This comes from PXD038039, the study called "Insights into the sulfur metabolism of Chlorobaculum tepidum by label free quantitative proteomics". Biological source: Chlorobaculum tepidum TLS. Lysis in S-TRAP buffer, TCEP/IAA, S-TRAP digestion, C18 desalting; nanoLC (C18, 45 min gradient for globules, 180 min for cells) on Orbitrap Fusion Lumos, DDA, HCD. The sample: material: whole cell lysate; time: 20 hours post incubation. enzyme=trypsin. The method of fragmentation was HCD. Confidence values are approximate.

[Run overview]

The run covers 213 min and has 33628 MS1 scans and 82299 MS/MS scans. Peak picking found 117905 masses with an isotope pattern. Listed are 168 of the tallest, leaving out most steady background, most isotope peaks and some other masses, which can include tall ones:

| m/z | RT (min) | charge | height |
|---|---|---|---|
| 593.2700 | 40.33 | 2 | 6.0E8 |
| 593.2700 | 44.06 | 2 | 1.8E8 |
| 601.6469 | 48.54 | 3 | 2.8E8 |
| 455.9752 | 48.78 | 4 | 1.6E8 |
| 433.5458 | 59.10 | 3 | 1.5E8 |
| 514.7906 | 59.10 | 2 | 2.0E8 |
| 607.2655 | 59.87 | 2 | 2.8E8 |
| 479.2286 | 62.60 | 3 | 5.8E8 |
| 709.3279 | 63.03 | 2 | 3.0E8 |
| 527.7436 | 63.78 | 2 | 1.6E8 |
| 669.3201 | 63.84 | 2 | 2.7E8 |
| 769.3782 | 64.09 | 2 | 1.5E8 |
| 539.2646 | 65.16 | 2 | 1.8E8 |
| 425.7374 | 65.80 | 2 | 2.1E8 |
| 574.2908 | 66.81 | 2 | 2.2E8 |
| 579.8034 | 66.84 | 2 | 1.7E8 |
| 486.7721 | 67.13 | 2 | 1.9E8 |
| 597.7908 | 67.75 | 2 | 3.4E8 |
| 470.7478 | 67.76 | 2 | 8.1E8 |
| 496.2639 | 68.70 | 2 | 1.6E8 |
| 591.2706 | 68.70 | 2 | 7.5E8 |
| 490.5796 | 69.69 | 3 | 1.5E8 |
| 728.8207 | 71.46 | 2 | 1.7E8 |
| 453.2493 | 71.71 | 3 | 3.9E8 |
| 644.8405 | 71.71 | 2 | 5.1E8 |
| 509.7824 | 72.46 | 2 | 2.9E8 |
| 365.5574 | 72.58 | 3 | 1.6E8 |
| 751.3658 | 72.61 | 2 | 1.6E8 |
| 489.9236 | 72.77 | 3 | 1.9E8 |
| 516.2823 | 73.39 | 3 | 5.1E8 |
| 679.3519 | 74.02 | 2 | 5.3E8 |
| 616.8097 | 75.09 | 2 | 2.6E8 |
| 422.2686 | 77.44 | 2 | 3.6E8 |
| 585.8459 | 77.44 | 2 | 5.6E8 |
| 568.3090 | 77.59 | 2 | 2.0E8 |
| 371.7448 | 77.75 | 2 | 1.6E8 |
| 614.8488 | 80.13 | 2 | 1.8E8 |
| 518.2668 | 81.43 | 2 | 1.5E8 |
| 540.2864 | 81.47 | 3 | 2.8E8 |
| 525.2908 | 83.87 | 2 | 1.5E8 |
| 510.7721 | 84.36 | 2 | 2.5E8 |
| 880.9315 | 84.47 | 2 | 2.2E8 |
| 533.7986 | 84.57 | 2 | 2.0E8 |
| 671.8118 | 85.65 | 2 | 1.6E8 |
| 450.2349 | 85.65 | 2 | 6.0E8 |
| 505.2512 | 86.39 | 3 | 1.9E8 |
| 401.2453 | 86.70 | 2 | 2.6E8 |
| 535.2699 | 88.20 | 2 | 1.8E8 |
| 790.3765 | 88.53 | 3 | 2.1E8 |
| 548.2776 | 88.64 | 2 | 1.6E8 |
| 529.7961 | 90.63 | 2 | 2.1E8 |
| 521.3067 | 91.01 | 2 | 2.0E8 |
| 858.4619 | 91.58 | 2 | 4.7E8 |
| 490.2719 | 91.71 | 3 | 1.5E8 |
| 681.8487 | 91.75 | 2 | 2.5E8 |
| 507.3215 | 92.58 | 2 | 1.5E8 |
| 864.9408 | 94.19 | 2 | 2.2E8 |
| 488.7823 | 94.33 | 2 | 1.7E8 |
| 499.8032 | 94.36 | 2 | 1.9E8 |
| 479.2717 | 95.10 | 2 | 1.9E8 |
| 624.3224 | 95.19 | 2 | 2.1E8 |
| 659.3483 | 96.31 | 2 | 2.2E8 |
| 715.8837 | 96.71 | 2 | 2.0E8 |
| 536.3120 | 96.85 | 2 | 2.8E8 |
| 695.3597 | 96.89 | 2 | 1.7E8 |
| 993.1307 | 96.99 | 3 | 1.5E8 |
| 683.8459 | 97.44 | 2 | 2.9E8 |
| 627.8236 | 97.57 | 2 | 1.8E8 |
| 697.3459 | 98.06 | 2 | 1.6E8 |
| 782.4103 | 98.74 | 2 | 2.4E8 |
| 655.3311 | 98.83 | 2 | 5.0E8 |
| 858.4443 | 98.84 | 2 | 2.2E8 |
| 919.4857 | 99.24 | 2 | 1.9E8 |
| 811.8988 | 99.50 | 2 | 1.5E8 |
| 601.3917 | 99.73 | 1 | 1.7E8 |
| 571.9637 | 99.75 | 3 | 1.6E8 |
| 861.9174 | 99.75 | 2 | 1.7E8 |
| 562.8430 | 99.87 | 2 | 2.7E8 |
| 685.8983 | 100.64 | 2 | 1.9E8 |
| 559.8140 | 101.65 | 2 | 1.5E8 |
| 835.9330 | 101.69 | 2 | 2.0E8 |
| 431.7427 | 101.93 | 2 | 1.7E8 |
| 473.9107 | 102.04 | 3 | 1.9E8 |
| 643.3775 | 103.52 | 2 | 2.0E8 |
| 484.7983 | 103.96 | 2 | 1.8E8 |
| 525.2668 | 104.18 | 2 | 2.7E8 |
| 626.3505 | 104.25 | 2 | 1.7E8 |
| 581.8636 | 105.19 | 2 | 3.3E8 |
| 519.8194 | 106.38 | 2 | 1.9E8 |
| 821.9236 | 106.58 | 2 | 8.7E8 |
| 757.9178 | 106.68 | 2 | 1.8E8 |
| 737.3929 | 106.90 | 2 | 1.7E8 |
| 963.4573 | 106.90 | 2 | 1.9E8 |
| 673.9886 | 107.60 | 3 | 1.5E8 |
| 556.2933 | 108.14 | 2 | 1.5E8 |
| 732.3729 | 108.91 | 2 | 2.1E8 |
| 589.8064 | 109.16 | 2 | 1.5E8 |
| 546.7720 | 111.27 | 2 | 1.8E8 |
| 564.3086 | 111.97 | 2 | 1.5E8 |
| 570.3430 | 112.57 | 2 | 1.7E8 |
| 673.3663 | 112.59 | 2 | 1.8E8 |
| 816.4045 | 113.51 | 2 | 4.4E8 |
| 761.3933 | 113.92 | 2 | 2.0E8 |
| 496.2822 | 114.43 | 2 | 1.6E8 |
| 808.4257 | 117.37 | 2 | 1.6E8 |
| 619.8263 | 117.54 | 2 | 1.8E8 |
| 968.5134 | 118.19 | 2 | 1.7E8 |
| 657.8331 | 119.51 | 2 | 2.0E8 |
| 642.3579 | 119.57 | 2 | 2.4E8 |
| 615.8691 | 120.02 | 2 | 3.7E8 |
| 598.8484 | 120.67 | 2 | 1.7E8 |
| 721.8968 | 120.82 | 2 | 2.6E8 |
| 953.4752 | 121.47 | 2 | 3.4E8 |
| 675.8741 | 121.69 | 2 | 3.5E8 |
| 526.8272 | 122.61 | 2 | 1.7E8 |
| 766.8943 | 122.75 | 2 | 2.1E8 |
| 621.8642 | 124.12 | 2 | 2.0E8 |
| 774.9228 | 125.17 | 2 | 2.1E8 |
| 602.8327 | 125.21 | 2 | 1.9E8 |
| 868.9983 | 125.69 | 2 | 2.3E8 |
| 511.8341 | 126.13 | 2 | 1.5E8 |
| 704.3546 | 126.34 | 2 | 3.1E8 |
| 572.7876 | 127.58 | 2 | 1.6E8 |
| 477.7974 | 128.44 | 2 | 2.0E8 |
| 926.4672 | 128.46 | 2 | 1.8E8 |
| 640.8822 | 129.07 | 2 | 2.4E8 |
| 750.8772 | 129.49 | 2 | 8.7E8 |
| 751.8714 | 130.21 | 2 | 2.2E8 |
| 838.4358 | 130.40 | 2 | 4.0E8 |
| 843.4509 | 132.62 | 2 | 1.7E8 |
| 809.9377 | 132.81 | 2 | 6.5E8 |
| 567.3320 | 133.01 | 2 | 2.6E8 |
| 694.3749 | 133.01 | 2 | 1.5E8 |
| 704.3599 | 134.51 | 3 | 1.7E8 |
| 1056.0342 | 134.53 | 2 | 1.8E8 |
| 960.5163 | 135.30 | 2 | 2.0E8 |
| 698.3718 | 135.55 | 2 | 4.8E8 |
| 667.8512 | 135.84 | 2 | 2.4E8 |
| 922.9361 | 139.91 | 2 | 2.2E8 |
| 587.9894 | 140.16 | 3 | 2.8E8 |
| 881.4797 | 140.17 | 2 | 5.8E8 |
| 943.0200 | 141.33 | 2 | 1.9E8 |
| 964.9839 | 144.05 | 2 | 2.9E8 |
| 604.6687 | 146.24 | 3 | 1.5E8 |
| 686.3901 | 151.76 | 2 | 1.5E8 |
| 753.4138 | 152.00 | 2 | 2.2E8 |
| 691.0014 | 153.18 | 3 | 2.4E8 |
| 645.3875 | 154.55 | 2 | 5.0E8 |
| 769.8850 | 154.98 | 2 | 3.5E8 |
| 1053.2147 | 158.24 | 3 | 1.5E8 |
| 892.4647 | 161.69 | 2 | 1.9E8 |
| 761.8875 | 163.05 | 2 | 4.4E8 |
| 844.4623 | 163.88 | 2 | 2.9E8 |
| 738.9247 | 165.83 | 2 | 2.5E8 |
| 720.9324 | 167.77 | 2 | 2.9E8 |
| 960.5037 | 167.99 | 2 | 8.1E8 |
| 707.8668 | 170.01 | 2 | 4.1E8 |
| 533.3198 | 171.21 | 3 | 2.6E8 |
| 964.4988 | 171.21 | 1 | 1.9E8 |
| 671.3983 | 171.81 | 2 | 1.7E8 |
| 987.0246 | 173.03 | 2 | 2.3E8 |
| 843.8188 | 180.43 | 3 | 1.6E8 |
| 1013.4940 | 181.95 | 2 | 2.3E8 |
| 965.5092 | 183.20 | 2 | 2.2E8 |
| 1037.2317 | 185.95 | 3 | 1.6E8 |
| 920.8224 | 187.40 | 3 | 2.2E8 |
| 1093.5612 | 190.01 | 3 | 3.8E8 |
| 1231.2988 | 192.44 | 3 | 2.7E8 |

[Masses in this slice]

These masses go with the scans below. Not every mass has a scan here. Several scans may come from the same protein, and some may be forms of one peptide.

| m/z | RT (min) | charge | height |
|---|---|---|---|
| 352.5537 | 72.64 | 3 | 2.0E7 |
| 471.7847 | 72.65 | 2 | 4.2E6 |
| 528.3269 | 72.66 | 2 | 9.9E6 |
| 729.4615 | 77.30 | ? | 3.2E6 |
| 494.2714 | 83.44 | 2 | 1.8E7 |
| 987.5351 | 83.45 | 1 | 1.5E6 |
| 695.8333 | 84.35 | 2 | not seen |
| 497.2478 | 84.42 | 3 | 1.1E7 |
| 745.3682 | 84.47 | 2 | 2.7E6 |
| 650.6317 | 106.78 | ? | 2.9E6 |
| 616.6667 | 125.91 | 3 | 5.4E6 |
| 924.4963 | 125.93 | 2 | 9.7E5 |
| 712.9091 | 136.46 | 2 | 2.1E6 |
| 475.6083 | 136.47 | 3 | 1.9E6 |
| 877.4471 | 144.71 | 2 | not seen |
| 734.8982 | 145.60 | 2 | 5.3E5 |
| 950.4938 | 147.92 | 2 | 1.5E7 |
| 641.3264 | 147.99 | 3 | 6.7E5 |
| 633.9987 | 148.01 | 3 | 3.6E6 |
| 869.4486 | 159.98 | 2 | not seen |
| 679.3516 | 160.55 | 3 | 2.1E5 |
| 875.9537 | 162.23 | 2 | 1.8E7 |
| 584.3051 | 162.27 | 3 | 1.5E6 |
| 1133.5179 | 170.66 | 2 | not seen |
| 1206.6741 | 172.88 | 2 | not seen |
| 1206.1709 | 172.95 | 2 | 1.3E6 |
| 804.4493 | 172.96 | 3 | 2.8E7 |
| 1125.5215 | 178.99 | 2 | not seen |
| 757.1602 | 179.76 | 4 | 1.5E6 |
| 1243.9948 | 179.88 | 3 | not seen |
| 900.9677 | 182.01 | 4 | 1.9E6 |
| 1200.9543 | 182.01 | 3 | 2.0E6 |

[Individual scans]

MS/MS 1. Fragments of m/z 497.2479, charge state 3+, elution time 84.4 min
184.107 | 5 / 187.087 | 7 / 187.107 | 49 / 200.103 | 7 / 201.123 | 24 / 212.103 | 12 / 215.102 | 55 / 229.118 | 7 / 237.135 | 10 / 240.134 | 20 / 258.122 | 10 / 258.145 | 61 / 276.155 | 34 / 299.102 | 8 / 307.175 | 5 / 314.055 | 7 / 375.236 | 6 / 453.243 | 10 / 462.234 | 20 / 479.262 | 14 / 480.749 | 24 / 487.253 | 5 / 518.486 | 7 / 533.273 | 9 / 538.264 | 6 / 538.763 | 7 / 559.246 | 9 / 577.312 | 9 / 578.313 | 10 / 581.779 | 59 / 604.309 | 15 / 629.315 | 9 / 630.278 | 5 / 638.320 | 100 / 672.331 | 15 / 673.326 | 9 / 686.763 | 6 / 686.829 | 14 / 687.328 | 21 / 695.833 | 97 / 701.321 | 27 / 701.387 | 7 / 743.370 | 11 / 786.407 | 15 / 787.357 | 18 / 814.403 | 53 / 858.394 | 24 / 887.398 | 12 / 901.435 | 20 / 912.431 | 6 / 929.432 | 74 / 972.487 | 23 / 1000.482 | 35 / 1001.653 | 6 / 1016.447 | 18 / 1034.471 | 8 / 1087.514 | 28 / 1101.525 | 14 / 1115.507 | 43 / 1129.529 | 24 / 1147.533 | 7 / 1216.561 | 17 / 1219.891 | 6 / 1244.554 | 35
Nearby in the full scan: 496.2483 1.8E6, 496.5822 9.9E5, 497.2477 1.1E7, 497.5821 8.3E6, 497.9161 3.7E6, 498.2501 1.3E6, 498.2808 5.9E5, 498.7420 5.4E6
Candidates, best first:
  VDLSDRAEAAWEK: 0.99
Source protein: Light-independent protochlorophyllide reductase subunit N (bchN, Q9F716)
Annotated peaks:
ion	m/z
y11(2+)	638.320
y12(2+)	695.833
y2-18	258.145
y10(2+)	581.779
b2	215.102
a2	187.107
y2	276.155
y8(2+)	480.749
int LS	201.123
y12-18(2+) 13C	687.328
y3	462.234
y7-17	787.357
y5	604.309
y12-18(2+)	686.829
int AW	258.122
y4	533.273
y11-18(2+)	629.315
y9(2+) 13C	538.763
int DL	229.118
y9(2+)	538.264

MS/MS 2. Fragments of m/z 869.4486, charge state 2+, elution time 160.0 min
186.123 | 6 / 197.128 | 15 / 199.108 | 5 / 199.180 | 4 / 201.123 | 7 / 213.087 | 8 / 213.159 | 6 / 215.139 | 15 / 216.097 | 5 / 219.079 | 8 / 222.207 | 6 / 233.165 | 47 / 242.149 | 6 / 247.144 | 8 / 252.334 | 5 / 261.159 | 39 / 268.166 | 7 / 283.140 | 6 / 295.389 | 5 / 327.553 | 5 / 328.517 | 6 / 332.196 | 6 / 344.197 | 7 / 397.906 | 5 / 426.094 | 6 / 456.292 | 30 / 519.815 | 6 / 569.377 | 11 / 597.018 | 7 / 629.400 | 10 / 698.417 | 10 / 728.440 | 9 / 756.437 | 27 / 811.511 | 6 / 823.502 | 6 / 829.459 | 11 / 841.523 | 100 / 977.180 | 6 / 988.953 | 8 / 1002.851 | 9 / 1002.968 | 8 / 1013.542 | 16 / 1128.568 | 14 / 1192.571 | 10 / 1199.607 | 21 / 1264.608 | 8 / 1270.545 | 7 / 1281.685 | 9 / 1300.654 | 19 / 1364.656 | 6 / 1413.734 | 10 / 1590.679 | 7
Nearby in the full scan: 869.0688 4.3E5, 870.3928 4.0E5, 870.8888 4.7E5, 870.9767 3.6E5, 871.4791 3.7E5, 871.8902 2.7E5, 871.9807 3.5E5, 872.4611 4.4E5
Candidates, best first:
  IFLTADTM[Oxidation]MELPLAR: 0.95
Source protein: Light-independent protochlorophyllide reductase subunit N (bchN, Q9F716)
Annotated peaks:
ion	m/z
a2	233.165
b2	261.159
y4	456.292
y11-64	1199.607
y12-64	1300.654
y9-64	1013.542
y10-64	1128.568
y7	829.459
y5	569.377
y6	698.417
y13-64	1413.734
y10	1192.571
y12	1364.656

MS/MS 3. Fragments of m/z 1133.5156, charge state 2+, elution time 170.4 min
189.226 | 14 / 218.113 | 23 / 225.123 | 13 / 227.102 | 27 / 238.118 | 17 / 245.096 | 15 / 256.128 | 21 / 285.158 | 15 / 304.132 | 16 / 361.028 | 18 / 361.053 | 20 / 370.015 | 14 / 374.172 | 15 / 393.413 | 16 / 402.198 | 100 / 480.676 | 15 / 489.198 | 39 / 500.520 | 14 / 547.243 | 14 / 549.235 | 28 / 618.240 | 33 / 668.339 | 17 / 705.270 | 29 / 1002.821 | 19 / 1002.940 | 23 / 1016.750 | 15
Candidates, best first:
  ESLPEFDESVWLEGVM[Oxidation]PSAQ: 0.60
Source protein: Light-independent protochlorophyllide reductase subunit N (bchN, Q9F716), if the peptide is right
Annotated peaks:
ion	m/z
y4	402.198
int PEFD	489.198
int PEFDE	618.240
int PEFDES	705.270
y5	549.235
y2	218.113
int PSA	256.128
int PSA-18	238.118
int GVM[Oxidation]	304.132
int PEF	374.172

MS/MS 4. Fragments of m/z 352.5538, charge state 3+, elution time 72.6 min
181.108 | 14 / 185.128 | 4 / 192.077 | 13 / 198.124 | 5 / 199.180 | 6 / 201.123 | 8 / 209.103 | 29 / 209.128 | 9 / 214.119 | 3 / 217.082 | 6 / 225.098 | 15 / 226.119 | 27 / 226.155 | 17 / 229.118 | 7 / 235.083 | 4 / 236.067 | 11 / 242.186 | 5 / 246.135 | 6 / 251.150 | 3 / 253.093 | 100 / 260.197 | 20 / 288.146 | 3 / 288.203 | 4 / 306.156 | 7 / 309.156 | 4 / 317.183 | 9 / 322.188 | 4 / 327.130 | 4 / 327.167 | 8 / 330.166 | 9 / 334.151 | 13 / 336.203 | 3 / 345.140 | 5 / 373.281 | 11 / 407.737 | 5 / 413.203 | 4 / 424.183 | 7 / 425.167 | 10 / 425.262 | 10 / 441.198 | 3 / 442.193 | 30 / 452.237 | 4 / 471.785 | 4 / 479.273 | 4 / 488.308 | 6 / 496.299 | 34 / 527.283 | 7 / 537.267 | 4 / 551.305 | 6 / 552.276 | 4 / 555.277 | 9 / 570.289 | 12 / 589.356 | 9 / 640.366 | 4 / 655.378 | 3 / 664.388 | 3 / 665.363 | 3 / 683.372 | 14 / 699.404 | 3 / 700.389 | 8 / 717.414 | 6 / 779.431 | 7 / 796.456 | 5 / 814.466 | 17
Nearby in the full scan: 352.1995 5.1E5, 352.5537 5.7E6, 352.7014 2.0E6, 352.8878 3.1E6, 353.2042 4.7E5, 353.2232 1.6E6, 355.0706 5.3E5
Candidates, best first:
  IKPQTDLLK: 0.99
Source protein: Light-independent protochlorophyllide reductase subunit N (bchN, Q9F716)
Annotated peaks:
ion	m/z
y2	260.197
y7	814.466
b6	683.372
y3	373.281
y5	589.356
y6-17	700.389
b7-17	779.431
y6	717.414
y4	488.308
b2	242.186
b7	796.456
y7(2+)	407.737
y8(2+)	471.785
b6-18	665.363
a6	655.378
y6-18	699.404

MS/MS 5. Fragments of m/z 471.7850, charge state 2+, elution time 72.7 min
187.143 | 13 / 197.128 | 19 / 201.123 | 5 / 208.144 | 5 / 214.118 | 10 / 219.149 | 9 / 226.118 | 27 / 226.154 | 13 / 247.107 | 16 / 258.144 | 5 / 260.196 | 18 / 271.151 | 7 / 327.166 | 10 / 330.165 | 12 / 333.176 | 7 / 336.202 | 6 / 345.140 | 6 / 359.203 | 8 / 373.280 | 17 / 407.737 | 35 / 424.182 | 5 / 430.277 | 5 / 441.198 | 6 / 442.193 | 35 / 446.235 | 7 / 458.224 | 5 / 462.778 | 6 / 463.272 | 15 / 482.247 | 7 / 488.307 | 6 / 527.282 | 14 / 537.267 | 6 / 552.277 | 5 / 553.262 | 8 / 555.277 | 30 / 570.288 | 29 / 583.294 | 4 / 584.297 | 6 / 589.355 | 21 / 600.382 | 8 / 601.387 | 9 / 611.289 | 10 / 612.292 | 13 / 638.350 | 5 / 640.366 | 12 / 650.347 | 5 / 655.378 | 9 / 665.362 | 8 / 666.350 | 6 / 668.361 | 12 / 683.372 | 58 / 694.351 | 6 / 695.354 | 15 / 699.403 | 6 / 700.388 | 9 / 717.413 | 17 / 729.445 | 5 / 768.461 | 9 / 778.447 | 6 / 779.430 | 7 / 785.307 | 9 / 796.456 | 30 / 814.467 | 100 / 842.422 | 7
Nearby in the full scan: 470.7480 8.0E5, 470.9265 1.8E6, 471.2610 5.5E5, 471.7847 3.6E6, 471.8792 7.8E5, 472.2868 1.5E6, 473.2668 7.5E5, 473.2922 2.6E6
Compared with scan 4, this peptide measures about 113.08 Da lighter. The two peak together, so the shorter may have broken off the longer in the ion source. Shared peaks include that scan's y2, y3, y4, y5, y6, y7 and y7(2+). Shifted by that mass: that scan's b6 to 570.288 (b5 here), b7 to 683.372 (b6 here).
Candidates, best first:
  KPQTDLLK: 0.99
Source protein: Light-independent protochlorophyllide reductase subunit N (bchN, Q9F716)
Annotated peaks:
ion	m/z
y7	814.467
b6	683.372
int PQTD	442.193
y7(2+)	407.737
int PQTDL	555.277
b7	796.456
b5	570.288
int PQ	226.118
y5	589.355
y2	260.196
y3	373.280
y6	717.413
prec-17(2+)	463.272
b2	226.154
int PQTDLL	668.361
int TDL	330.165
int PQT	327.166
a7	768.461
y6-17	700.388
a6	655.378
b6-18	665.362
b5-17	553.262
b7-17	779.430
y6-18	699.403
b6-17	666.350
y4	488.307
b3-18	336.202
b7-18	778.447
int QTD	345.140
prec-18(2+)	462.778
b2-18	208.144
int QTDL	458.224
b5-18	552.277

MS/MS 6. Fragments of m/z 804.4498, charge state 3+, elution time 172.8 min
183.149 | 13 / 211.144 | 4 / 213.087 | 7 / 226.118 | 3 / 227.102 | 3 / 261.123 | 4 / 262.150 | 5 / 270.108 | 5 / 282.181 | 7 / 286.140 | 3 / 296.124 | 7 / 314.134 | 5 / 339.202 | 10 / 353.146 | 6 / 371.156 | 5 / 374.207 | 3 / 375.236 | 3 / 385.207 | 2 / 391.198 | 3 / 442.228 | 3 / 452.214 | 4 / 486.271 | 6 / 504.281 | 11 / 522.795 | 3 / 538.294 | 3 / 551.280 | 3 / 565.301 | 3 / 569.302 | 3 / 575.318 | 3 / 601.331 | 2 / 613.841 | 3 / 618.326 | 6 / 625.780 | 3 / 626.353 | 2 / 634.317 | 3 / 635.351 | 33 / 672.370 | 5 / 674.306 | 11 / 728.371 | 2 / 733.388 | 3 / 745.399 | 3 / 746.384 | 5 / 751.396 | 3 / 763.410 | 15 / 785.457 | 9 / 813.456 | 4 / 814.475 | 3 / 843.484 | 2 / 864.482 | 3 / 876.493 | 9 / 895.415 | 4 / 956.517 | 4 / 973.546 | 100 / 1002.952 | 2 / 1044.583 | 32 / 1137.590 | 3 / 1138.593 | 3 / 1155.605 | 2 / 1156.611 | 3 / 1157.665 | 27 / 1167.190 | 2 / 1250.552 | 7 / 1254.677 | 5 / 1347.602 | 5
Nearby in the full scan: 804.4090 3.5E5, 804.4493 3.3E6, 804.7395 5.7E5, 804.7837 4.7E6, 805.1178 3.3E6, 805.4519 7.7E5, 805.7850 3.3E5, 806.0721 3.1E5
Candidates, best first:
  FDKLPAIGPDTVLAPIQPYLSR: 0.99
Source protein: Light-independent protochlorophyllide reductase subunit N (bchN, Q9F716)
Annotated peaks:
ion	m/z
y8	973.546
y5	635.351
y9	1044.583
y10	1157.665
y6	763.410
int LP-28	183.149
b4	504.281
int PIQ	339.202
b7	785.457
y7	876.493
int PD	213.087
int PDT-18	296.124
int LPA	282.181
y5-17	618.326
b4-18	486.271
b6	672.370
y6-17	746.384
b12	1254.677
int GPDT	371.156
int GPD	270.108
y2	262.150
int PDT	314.134
int LP	211.144
y8-17	956.517
int PY	261.123
int PAIGPD	551.280
y3	375.236
b11-18 13C	1138.593
b3	391.198
b11-18	1137.590
y9(2+)	522.795
y6-18	745.399
y4	538.294
int QP	226.118
b11-18(2+)	569.302
int PYL	374.207
b5	601.331
b11	1155.605
Probable co-eluting peptide: AGVDGLLIPDLPPEESEDFLER, 3+, precursor 804.40. Ions: b7 626.353, y7 895.415, y10 1250.552, y11 1347.602

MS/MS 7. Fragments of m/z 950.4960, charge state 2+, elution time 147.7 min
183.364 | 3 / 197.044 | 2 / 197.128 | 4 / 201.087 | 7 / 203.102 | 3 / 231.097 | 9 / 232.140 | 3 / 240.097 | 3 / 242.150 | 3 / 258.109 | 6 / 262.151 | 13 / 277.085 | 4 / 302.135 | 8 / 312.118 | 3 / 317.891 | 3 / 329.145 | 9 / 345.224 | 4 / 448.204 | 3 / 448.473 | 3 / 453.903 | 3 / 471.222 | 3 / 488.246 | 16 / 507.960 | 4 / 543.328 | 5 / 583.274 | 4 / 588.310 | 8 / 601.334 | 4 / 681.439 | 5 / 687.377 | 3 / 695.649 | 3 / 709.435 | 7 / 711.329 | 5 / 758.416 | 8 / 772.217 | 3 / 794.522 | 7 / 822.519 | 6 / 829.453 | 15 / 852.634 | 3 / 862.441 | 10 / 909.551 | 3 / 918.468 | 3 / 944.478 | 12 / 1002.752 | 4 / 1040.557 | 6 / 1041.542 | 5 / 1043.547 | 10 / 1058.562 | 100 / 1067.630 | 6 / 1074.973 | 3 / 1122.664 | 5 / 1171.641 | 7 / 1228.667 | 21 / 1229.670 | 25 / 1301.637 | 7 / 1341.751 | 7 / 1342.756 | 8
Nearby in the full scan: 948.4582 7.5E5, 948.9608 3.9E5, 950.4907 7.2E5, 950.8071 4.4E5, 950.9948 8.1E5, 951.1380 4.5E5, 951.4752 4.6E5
Candidates, best first:
  TEAEQLGIPVGGFLPESR: 0.99
Source protein: Light-independent protochlorophyllide reductase subunit N (bchN, Q9F716)
Annotated peaks:
ion	m/z
y10	1058.562
y12 13C	1229.670
y12	1228.667
y4	488.246
y2	262.151
y9-17	944.478
y8	862.441
int AEQ	329.145
b2	231.097
b3	302.135
y13 13C	1342.756
int EA	201.087
y13	1341.751
y11	1171.641
int EQ	258.109
y10-18	1040.557
y10-17	1041.542
b7-18	711.329
int PV	197.128
y5	601.334
y4-17	471.222
int QL	242.150
a2	203.102
int EQ-18	240.097
Probable co-eluting peptide: ATGRPLIISTGM[Oxidation]STM[Oxidation]EEVDAAVNELGR, 3+, precursor 950.81. Ions: y2 232.140, y3 345.224, y5 588.310, y6 687.377, b7 709.435, y7 758.416, b8 822.519, y8 829.453, b9 909.551, y10 1043.547, y12 1301.637

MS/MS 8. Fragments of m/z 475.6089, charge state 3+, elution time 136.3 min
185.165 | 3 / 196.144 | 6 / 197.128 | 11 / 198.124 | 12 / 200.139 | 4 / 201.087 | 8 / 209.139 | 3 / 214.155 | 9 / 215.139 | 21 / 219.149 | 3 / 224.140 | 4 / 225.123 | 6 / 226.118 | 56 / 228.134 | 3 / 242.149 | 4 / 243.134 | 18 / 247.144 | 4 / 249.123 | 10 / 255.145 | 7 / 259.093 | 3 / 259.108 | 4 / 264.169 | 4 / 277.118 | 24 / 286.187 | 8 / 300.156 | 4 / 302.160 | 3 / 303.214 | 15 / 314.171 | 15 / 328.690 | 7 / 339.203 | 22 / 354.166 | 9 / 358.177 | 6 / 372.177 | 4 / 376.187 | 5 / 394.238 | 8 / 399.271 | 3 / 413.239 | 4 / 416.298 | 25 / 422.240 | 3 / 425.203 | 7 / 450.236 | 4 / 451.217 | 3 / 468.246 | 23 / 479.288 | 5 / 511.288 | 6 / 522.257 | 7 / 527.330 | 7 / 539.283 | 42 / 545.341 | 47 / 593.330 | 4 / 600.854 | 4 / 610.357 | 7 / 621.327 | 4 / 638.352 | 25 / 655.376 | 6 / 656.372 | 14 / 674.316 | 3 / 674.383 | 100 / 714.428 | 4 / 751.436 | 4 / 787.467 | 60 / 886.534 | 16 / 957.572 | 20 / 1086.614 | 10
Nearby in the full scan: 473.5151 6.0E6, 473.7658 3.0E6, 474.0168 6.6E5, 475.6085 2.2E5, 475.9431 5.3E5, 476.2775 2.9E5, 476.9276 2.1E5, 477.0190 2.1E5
Candidates, best first:
  PQLEAVIEEIKR: 0.99
Source protein: Light-independent protochlorophyllide reductase subunit N (bchN, Q9F716)
Annotated peaks:
ion	m/z
y5	674.383
y6	787.467
b2	226.118
y4	545.341
b5	539.283
b6	638.352
y3	416.298
b4	468.246
b3	339.203
int LE-28	215.139
y8	957.572
int LE	243.134
y7	886.534
y2	303.214
int LEA	314.171
y5-18	656.372
a2	198.124
y9	1086.614
int IEE-18	354.166
int QL-28	214.155
y2-17	286.187
y6(2+)	394.238
int EA	201.087
b5-17	522.257
a6	610.357
y4-18	527.330
y5-18(2+)	328.690
int LE-18	225.123
a5	511.288
y11-18(2+)	655.376
y8(2+)	479.288
int IEE	372.177
b6-17	621.327
y4-18(2+)	264.169
y3-17(2+)	200.139
b7	751.436
int LEAV	413.239
int EAV	300.156
b4-18	450.236
int QL	242.149
y3-17	399.271
int EE	259.093
b4-17	451.217

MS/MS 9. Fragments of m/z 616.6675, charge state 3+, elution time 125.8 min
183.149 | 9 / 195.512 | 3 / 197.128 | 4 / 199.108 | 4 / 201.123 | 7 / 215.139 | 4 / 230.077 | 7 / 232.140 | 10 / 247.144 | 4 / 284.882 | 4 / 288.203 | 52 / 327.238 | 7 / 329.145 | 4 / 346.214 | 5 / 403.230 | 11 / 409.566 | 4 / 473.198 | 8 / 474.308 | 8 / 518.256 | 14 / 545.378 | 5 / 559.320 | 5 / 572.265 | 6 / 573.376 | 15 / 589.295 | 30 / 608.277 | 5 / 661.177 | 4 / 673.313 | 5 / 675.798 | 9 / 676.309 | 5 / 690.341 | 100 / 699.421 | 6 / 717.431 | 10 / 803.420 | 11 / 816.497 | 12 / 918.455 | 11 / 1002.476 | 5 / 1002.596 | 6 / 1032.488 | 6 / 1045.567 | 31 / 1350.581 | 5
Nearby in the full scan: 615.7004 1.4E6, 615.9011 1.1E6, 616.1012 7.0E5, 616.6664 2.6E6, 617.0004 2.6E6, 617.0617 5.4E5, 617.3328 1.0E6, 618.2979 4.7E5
Candidates, best first:
  KVVFVGSVNDITADDLR: 0.99
Source protein: Light-independent protochlorophyllide reductase subunit N (bchN, Q9F716)
Annotated peaks:
ion	m/z
y6	690.341
y2	288.203
b10	1045.567
y5	589.295
b5	573.376
y4	518.256
b8	816.497
y3	403.230
y7	803.420
y8	918.455
b7	717.431
b4	474.308
b3	327.238
int ND	230.077
y9	1032.488
y5-17	572.265
b7-18	699.421
y6-17	673.313
a5	545.378
int VVF	346.214
int VF	247.144
int IT	215.139
int VND	329.145
int IT-18	197.128

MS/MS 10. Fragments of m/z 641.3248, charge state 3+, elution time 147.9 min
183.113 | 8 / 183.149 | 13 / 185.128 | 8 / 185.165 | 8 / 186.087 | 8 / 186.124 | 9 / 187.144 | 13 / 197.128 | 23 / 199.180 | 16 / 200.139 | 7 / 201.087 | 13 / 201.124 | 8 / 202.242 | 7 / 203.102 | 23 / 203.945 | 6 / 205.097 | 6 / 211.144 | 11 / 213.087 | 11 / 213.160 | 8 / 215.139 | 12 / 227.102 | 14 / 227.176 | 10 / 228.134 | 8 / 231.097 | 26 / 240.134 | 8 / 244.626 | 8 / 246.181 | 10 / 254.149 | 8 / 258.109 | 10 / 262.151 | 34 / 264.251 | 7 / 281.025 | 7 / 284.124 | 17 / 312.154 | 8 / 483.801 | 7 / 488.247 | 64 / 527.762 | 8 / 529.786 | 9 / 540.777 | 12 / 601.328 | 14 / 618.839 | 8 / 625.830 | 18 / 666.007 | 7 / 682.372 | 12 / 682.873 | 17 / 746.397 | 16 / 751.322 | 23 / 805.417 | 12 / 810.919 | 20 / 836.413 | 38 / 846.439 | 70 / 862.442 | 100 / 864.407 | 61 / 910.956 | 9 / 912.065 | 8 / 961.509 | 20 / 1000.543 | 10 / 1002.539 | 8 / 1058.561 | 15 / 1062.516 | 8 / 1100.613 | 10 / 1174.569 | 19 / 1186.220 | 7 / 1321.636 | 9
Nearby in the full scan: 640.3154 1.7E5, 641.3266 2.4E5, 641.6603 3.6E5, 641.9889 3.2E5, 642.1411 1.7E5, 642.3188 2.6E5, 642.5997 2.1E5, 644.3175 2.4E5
Candidates, best first: none found

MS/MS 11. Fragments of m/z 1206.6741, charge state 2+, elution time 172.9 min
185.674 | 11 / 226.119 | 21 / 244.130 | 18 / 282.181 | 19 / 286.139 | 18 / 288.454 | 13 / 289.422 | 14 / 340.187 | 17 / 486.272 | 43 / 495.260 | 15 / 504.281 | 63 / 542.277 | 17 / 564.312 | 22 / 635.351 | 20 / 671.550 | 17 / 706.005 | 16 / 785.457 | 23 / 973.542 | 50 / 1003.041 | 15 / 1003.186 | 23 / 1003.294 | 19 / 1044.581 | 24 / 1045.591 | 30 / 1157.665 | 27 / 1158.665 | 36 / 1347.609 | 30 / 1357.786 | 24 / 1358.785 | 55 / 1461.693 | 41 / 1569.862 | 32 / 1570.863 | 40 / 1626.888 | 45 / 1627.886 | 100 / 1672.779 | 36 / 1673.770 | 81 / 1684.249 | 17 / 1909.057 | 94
Candidates, best first:
  FDKLPAIGPDTVLAPIQPYLSR selected as M+1: 0.90
Source protein: Light-independent protochlorophyllide reductase subunit N (bchN, Q9F716)
Annotated peaks:
ion	m/z
y15 13C	1627.886
b4	504.281
y12 13C	1358.785
y8	973.542
y15	1626.888
b4-18	486.272
y14 13C	1570.863
y10 13C	1158.665
y14	1569.862
y9 13C	1045.591
y10	1157.665
y9	1044.581
y12	1357.786
b7	785.457
y5	635.351
int LPA	282.181

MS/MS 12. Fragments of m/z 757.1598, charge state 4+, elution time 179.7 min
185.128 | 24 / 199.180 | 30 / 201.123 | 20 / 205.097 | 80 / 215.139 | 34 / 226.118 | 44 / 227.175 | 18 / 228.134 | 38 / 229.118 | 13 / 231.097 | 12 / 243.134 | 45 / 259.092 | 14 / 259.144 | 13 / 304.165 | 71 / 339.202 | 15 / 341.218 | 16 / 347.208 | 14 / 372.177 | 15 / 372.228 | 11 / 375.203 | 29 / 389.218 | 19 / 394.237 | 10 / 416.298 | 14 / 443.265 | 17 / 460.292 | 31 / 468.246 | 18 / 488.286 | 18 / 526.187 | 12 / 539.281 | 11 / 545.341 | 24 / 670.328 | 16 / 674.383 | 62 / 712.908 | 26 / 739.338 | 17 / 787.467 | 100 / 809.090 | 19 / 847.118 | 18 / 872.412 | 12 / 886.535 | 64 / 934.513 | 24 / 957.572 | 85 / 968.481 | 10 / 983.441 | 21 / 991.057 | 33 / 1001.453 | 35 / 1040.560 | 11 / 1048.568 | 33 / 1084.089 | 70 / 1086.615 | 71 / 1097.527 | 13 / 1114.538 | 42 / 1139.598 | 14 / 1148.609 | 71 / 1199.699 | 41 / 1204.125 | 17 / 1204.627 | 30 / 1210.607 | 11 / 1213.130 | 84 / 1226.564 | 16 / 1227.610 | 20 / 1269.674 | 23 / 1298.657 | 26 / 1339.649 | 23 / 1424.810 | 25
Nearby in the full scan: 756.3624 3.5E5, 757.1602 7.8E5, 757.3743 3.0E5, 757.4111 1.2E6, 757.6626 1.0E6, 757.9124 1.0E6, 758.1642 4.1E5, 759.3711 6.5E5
Compared with scan 8, the neutral mass is about 1600.81 Da heavier. Shared peaks include that scan's y3, y4, y5, y6, y6(2+), y7, y8 and y9.
Candidates, best first:
  FGVALIEEADLSRAEPQLEAVIEEIKR: 0.99
Source protein: Light-independent protochlorophyllide reductase subunit N (bchN, Q9F716)
Annotated peaks:
ion	m/z
y6	787.467
y8	957.572
y21(2+)	1213.130
b2	205.097
b3	304.165
y9	1086.615
y20(2+)	1148.609
y19(2+)	1084.089
y7	886.535
y5	674.383
int IE	243.134
int PQ	226.118
y10	1199.699
int GVA	228.134
int IE-28	215.139
y18(2+)	1048.568
y17(2+)	991.057
a5	460.292
int LI-28	199.180
y21-17(2+)	1204.627
b4	375.203
y12(2+)	712.908
y12	1424.810
y16(2+)	934.513
int AL	185.128
y4	545.341
y22(2+)	1269.674
int LS	201.123
y21(3+)	809.090
b5	488.286
int LI	227.175
int EPQL	468.246
y21-18(2+)	1204.125
int GVAL	341.218
int PQL	339.202
int IEE	372.177
int EE	259.092
y20-18(2+)	1139.598
y3	416.298
a4	347.208
int DL	229.118
int EE-28	231.097
int PQLEA	539.281
y6(2+)	394.237

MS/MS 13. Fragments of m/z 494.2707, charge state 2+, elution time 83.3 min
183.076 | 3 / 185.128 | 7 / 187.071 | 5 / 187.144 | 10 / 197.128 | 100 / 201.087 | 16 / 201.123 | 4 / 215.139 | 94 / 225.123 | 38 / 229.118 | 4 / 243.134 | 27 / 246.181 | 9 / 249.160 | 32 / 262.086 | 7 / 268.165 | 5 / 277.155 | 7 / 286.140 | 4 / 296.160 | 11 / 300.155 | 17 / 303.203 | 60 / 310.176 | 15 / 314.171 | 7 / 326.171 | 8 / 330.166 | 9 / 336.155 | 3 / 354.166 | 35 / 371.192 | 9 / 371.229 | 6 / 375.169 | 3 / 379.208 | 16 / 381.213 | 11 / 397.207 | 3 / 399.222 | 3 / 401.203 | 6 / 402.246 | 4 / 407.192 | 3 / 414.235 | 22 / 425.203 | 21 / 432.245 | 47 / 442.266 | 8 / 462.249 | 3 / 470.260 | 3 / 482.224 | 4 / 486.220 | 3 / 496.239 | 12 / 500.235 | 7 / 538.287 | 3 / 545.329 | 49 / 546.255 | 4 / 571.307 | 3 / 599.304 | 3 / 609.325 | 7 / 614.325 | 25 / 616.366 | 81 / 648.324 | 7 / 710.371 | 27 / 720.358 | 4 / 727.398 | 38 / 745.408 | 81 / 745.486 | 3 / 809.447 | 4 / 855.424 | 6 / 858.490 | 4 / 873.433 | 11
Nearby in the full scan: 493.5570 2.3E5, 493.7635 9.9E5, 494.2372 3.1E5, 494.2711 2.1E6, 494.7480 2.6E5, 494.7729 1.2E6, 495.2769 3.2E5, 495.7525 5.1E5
Candidates, best first:
  ELEALEGVK: 0.99
Source protein: Light-independent protochlorophyllide reductase subunit N (bchN, Q9F716)
Annotated peaks:
ion	m/z
a2	215.139
y7	745.408
y6	616.366
y3	303.203
y5	545.329
y4	432.245
b2-18	225.123
y7-18	727.398
b3-18	354.166
b2	243.134
y4-18	414.235
b4-18	425.203
int LEG	300.155
int EA	201.087
int LEA-18	296.160
int ALEG	371.192
y2	246.181
int AL	185.128
int LEA	314.171
int EG	187.071
y8	858.490
int EGV	286.140
int EA-18	183.076
b5-18	538.287
int LEGV	399.222
Probable co-eluting peptide: LYTIDAYK, 2+, precursor 493.76. Ions: b2 277.155, y2 310.176, y3 381.213, y4 496.239, y5 609.325, y6 710.371, y7 873.433

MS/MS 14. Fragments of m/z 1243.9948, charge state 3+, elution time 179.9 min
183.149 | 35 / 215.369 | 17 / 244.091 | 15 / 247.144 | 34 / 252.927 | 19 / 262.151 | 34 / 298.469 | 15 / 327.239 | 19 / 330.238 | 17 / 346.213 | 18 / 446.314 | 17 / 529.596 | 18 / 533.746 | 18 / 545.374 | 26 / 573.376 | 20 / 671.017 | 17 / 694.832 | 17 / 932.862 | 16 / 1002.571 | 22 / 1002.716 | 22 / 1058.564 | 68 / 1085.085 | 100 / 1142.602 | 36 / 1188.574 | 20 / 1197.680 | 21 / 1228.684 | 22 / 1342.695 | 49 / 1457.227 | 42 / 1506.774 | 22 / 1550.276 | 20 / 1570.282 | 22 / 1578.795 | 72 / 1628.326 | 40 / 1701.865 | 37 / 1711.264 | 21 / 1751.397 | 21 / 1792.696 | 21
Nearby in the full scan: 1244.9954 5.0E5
Candidates, best first:
  KVVFVGSVNDITADDLRTEAEQLGIPVGGFLPESR selected as M+1: 0.90
Source protein: Light-independent protochlorophyllide reductase subunit N (bchN, Q9F716)
Annotated peaks:
ion	m/z
y20(2+)	1085.085
y30(2+)	1578.795
y10	1058.564
y25(2+)	1342.695
y27(2+)	1457.227
y31(2+)	1628.326
y32(2+)	1701.865
y21(2+)	1142.602
int VF	247.144
y2	262.151
y28(2+)	1506.774
y30-17(2+)	1570.282
y33(2+)	1751.397
y29(2+)	1550.276
b5	573.376
b3	327.239
int VVF	346.213

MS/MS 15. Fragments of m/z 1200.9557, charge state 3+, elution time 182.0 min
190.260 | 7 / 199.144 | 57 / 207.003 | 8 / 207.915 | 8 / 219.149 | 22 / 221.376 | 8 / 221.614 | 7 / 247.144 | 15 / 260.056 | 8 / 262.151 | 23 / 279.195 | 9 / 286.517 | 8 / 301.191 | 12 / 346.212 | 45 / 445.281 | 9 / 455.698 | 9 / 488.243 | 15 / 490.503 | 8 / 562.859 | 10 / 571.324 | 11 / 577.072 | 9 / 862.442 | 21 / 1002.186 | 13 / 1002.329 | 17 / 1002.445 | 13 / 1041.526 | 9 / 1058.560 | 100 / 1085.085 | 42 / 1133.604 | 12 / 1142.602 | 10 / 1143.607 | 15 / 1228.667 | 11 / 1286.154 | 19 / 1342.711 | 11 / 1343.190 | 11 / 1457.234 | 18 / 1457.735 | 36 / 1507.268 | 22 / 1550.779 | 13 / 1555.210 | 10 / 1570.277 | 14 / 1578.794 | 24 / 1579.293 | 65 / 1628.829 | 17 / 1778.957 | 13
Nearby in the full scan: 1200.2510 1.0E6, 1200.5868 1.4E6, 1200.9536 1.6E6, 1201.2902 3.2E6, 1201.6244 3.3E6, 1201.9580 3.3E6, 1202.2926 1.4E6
Against scan 7, the neutral mass is about 1700.87 Da heavier. The peaks in common include scan 7's y2, y4, y8, y10 and y12.
Candidates, best first:
  VVFVGSVNDITADDLRTEAEQLGIPVGGFLPESR: 0.90
Source protein: Light-independent protochlorophyllide reductase subunit N (bchN, Q9F716)
Annotated peaks:
ion	m/z
y10	1058.560
y30(2+) 13C	1579.293
b2	199.144
b3	346.212
y20(2+)	1085.085
y27(2+) 13C	1457.735
y30(2+)	1578.794
y2	262.151
int VF-28	219.149
y8	862.442
y24(2+)	1286.154
y27(2+)	1457.234
int VF	247.144
y4	488.243
y30-17(2+)	1570.277
y21-18(2+)	1133.604
b6-18	571.324
y12	1228.667
y21(2+)	1142.602
y10-17	1041.526
b4	445.281

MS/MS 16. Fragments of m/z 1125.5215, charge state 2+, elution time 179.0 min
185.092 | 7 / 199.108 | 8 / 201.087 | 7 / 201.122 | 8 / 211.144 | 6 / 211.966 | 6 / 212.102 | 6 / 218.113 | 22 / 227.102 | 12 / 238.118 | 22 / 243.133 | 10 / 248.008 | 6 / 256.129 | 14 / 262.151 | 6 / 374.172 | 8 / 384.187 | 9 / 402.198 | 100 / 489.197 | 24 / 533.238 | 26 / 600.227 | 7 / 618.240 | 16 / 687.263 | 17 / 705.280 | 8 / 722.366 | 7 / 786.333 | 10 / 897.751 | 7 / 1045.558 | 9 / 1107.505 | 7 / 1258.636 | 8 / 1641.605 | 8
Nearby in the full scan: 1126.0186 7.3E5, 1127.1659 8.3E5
Candidates, best first:
  ESLPEFDESVWLEGVMPSAQ: 0.60
Source protein: Light-independent protochlorophyllide reductase subunit N (bchN, Q9F716), if the peptide is right
Annotated peaks:
ion	m/z
y4	402.198
y5	533.238
int PEFD	489.197
int PSA-18	238.118
y2	218.113
int PEFDE	618.240
int PSA	256.129
y4-18	384.187
int PEF	374.172
y2-17	201.087

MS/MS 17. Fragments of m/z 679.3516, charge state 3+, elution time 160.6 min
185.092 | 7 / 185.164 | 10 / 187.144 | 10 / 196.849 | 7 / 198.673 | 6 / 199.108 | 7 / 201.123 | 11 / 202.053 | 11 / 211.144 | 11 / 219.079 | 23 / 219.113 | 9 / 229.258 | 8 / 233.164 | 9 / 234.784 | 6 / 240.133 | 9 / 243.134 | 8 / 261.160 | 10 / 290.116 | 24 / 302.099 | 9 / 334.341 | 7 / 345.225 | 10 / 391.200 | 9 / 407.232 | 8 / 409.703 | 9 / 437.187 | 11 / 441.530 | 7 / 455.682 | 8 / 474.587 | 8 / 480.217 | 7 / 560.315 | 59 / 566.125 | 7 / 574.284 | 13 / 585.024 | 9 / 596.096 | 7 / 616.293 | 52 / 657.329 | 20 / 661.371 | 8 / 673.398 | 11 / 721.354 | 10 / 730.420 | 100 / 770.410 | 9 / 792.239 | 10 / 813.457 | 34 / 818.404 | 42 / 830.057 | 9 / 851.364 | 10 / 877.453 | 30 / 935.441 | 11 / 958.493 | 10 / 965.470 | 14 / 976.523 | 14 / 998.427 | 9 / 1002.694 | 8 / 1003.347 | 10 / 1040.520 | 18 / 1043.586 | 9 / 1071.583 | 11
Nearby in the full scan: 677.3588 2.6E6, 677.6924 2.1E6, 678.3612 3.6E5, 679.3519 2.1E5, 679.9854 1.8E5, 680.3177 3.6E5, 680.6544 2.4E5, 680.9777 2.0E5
Candidates, best first:
  ERGSQVLTSLFPFGPDGTK: 0.90
Source protein: Light-independent protochlorophyllide reductase subunit N (bchN, Q9F716)
Annotated peaks:
ion	m/z
y8	818.404
b6	657.329
y9	965.470
y6	574.284
b10	1071.583
y7	721.354
b9	958.493
y8(2+)	409.703
b7	770.410
a10	1043.586
Probable co-eluting peptide: AM[Oxidation]AFLADDFYM[Oxidation]GLSQAVR, 3+, precursor 679.98. Ions: b2 219.079, b3 290.116, y3 345.225, b4 437.187, y5 560.315, y6 673.398, y7 730.420, b8 851.364, y8 877.453, b9 998.427, y9 1040.520

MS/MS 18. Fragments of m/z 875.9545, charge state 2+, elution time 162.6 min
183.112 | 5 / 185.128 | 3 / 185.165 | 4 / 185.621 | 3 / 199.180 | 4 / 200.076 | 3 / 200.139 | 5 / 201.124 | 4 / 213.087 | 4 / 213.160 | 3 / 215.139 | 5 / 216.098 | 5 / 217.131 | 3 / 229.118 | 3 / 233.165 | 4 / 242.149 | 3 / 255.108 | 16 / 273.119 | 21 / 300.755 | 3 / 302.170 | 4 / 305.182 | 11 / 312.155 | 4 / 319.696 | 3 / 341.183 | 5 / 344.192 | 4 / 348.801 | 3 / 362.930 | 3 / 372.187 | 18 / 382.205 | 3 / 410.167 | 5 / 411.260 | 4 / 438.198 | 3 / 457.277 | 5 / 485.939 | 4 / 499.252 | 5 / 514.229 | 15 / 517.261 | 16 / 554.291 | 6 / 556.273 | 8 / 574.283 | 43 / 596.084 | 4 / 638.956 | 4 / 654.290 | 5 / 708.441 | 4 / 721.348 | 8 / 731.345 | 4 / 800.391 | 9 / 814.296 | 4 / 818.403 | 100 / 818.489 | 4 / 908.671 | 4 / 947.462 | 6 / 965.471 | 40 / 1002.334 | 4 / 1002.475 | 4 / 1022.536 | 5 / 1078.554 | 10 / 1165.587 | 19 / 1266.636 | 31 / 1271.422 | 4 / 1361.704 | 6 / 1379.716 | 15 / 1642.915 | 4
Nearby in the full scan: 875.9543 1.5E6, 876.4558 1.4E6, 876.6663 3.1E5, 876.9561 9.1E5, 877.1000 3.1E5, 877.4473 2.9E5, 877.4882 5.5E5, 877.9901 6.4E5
Against scan 17, the neutral mass is about 285.14 Da lighter. Recurring here: scan 17's y6, y7, y8 and y9. Moved by the same mass: scan 17's b6 to 372.187 (b4 here).
Candidates, best first:
  GSQVLTSLFPFGPDGTK: 0.99
Source protein: Light-independent protochlorophyllide reductase subunit N (bchN, Q9F716)
Annotated peaks:
ion	m/z
y8	818.403
y6	574.283
y9	965.471
y12	1266.636
b3	273.119
y11	1165.587
b4	372.187
y5	517.261
b3-18	255.108
int PFGPD	514.229
y13	1379.716
y3	305.182
y10	1078.554
y8-18	800.391
y6-18	556.273
y7	721.348
y9-18	947.462
y13-18	1361.704
int SQ	216.098
y5-18	499.252
int SL-18	183.112
int LT	215.139
int PD	213.087
int SL	201.124
a4	344.192
int LTS	302.170
int VL-28	185.165
int VL	213.160

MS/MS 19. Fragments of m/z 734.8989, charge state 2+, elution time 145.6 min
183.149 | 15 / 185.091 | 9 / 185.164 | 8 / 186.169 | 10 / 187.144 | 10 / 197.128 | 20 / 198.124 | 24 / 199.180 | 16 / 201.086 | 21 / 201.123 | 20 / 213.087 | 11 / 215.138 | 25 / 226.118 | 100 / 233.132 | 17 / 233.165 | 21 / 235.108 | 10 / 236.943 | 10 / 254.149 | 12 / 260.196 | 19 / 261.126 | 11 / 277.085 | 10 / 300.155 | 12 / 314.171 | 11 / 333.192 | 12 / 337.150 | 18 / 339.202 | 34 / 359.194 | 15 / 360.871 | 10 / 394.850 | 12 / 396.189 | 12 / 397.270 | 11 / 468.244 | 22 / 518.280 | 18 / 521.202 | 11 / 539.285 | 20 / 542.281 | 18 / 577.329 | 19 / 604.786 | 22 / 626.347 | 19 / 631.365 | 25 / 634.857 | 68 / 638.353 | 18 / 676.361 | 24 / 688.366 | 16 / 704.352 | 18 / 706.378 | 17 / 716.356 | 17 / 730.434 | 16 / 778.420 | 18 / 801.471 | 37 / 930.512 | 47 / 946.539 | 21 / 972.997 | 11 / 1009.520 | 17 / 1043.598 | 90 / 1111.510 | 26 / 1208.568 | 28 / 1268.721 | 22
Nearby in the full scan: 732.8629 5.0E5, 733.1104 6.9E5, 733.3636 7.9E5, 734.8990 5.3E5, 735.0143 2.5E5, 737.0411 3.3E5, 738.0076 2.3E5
Candidates, best first:
  AEPQLEAVIEEIK: 0.99
Source protein: Light-independent protochlorophyllide reductase subunit N (bchN, Q9F716)
Annotated peaks:
ion	m/z
y9	1043.598
y11(2+)	634.857
y8	930.512
y7	801.471
int PQL	339.202
y5	631.365
int EPQL	468.244
b2	201.086
b5	539.285
y11-17(2+)	626.347
y10-18(2+)	577.329
y2	260.196
int PQLEAV	638.353
y4	518.280
y6	730.434
int EAV	300.155
int LEA	314.171

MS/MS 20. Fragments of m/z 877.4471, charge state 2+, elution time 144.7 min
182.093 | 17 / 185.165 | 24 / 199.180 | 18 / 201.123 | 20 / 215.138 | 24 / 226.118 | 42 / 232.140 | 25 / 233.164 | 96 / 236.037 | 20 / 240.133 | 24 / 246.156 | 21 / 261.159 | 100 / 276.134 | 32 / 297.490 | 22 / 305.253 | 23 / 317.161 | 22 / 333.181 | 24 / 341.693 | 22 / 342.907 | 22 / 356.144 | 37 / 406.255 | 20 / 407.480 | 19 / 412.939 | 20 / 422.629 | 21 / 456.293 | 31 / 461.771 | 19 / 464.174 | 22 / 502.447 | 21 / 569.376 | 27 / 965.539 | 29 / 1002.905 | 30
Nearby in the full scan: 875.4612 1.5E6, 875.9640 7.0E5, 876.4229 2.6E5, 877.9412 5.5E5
Relative to scan 2, the neutral mass is about 16.00 Da heavier. The peaks in common include scan 2's b2, y4 and y5.
Candidates, best first:
  IFLTADTM[Oxidation]M[Oxidation]ELPLAR: 0.90
Source protein: Light-independent protochlorophyllide reductase subunit N (bchN, Q9F716)
Annotated peaks:
ion	m/z
b2	261.159
a2	233.164
y4	456.293
y5	569.376
y2	246.156

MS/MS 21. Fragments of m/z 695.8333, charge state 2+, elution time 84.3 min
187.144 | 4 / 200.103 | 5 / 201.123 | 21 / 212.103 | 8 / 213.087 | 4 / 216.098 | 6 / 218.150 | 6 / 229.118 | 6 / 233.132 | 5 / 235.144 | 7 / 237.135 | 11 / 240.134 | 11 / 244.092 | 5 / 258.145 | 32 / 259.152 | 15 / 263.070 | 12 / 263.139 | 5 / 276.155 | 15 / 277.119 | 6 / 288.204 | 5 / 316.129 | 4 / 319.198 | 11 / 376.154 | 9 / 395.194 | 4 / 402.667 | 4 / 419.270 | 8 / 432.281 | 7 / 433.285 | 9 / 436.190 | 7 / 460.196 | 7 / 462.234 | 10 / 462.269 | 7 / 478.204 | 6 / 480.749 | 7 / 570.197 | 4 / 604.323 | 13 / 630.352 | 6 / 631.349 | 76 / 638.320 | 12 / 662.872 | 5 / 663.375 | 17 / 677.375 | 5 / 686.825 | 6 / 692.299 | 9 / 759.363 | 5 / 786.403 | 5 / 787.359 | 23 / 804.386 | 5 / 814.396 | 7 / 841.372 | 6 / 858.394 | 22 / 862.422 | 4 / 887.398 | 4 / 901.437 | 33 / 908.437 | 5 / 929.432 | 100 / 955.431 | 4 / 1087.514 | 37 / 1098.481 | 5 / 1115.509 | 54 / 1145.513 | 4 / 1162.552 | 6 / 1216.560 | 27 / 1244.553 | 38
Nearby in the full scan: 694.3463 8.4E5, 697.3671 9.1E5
Relative to scan 1, this peptide measures about 99.07 Da lighter. Shared peaks include scan 1's y2, y3, y8(2+) and y11(2+).
Candidates, best first:
  DLSDRAEAAWEK: 0.99
Source protein: Light-independent protochlorophyllide reductase subunit N (bchN, Q9F716)
Annotated peaks:
ion	m/z
b9	929.432
b10	1115.509
b11	1244.553
a10	1087.514
a9	901.437
y2-18	258.145
a11	1216.560
b7	787.359
b8	858.394
a2	201.123
y2	276.155
y11(2+)	638.320
y3	462.234
y8(2+)	480.749
y10	1162.552
prec-18(2+)	686.825
b2	229.118
b8-17	841.372
a7	759.363
b10-17	1098.481
y7	804.386
int WE	316.129
y10-17	1145.513

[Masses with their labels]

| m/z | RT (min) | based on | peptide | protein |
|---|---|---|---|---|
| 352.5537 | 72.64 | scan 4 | IKPQTDLLK | bchN |
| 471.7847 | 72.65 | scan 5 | KPQTDLLK | bchN |
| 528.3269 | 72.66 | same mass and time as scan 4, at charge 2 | IKPQTDLLK | bchN |
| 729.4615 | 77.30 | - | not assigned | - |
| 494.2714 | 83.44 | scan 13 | ELEALEGVK | bchN |
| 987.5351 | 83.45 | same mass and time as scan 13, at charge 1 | ELEALEGVK | bchN |
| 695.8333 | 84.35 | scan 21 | DLSDRAEAAWEK | bchN |
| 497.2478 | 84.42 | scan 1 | VDLSDRAEAAWEK | bchN |
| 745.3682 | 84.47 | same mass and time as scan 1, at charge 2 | VDLSDRAEAAWEK | bchN |
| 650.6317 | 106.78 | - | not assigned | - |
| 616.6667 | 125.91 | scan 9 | KVVFVGSVNDITADDLR | bchN |
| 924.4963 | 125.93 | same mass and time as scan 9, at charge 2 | KVVFVGSVNDITADDLR | bchN |
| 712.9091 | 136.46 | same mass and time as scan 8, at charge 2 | PQLEAVIEEIKR | bchN |
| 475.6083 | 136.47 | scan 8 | PQLEAVIEEIKR | bchN |
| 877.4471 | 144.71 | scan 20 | IFLTADTM[Oxidation]M[Oxidation]ELPLAR | bchN |
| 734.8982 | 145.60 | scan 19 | AEPQLEAVIEEIK | bchN |
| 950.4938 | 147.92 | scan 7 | TEAEQLGIPVGGFLPESR | bchN |
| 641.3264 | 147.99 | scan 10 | not assigned | - |
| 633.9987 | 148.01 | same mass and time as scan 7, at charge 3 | TEAEQLGIPVGGFLPESR | bchN |
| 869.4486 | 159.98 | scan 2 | IFLTADTM[Oxidation]MELPLAR | bchN |
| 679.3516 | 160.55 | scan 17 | ERGSQVLTSLFPFGPDGTK | bchN |
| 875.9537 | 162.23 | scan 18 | GSQVLTSLFPFGPDGTK | bchN |
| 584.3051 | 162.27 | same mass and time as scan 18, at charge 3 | GSQVLTSLFPFGPDGTK | bchN |
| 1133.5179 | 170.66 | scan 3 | ESLPEFDESVWLEGVM[Oxidation]PSAQ (uncertain) | bchN, if the peptide is right |
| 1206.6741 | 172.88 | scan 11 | FDKLPAIGPDTVLAPIQPYLSR selected as M+1 | bchN |
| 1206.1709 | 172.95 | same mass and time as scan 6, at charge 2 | FDKLPAIGPDTVLAPIQPYLSR | bchN |
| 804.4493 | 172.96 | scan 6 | FDKLPAIGPDTVLAPIQPYLSR | bchN |
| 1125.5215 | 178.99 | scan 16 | ESLPEFDESVWLEGVMPSAQ (uncertain) | bchN, if the peptide is right |
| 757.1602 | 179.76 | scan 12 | FGVALIEEADLSRAEPQLEAVIEEIKR | bchN |
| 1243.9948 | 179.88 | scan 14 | KVVFVGSVNDITADDLRTEAEQLGIPVGGFLPESR selected as M+1 | bchN |
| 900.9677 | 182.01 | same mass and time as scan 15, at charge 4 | VVFVGSVNDITADDLRTEAEQLGIPVGGFLPESR | bchN |
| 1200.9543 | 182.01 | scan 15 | VVFVGSVNDITADDLRTEAEQLGIPVGGFLPESR | bchN |

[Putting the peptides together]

- Scans 1, 2, 4, 5, 6, 7, 8, 9, 11, 12, 13, 14, 15, 17, 18, 19, 20 and 21: 16 peptides of Light-independent protochlorophyllide reductase subunit N (bchN, Q9F716). These scans cover residues 63-89, 161-217, 225-243, 257-278, 282-296 and 321-329 of its 419 residues. Scans 3 and 16 may belong here too.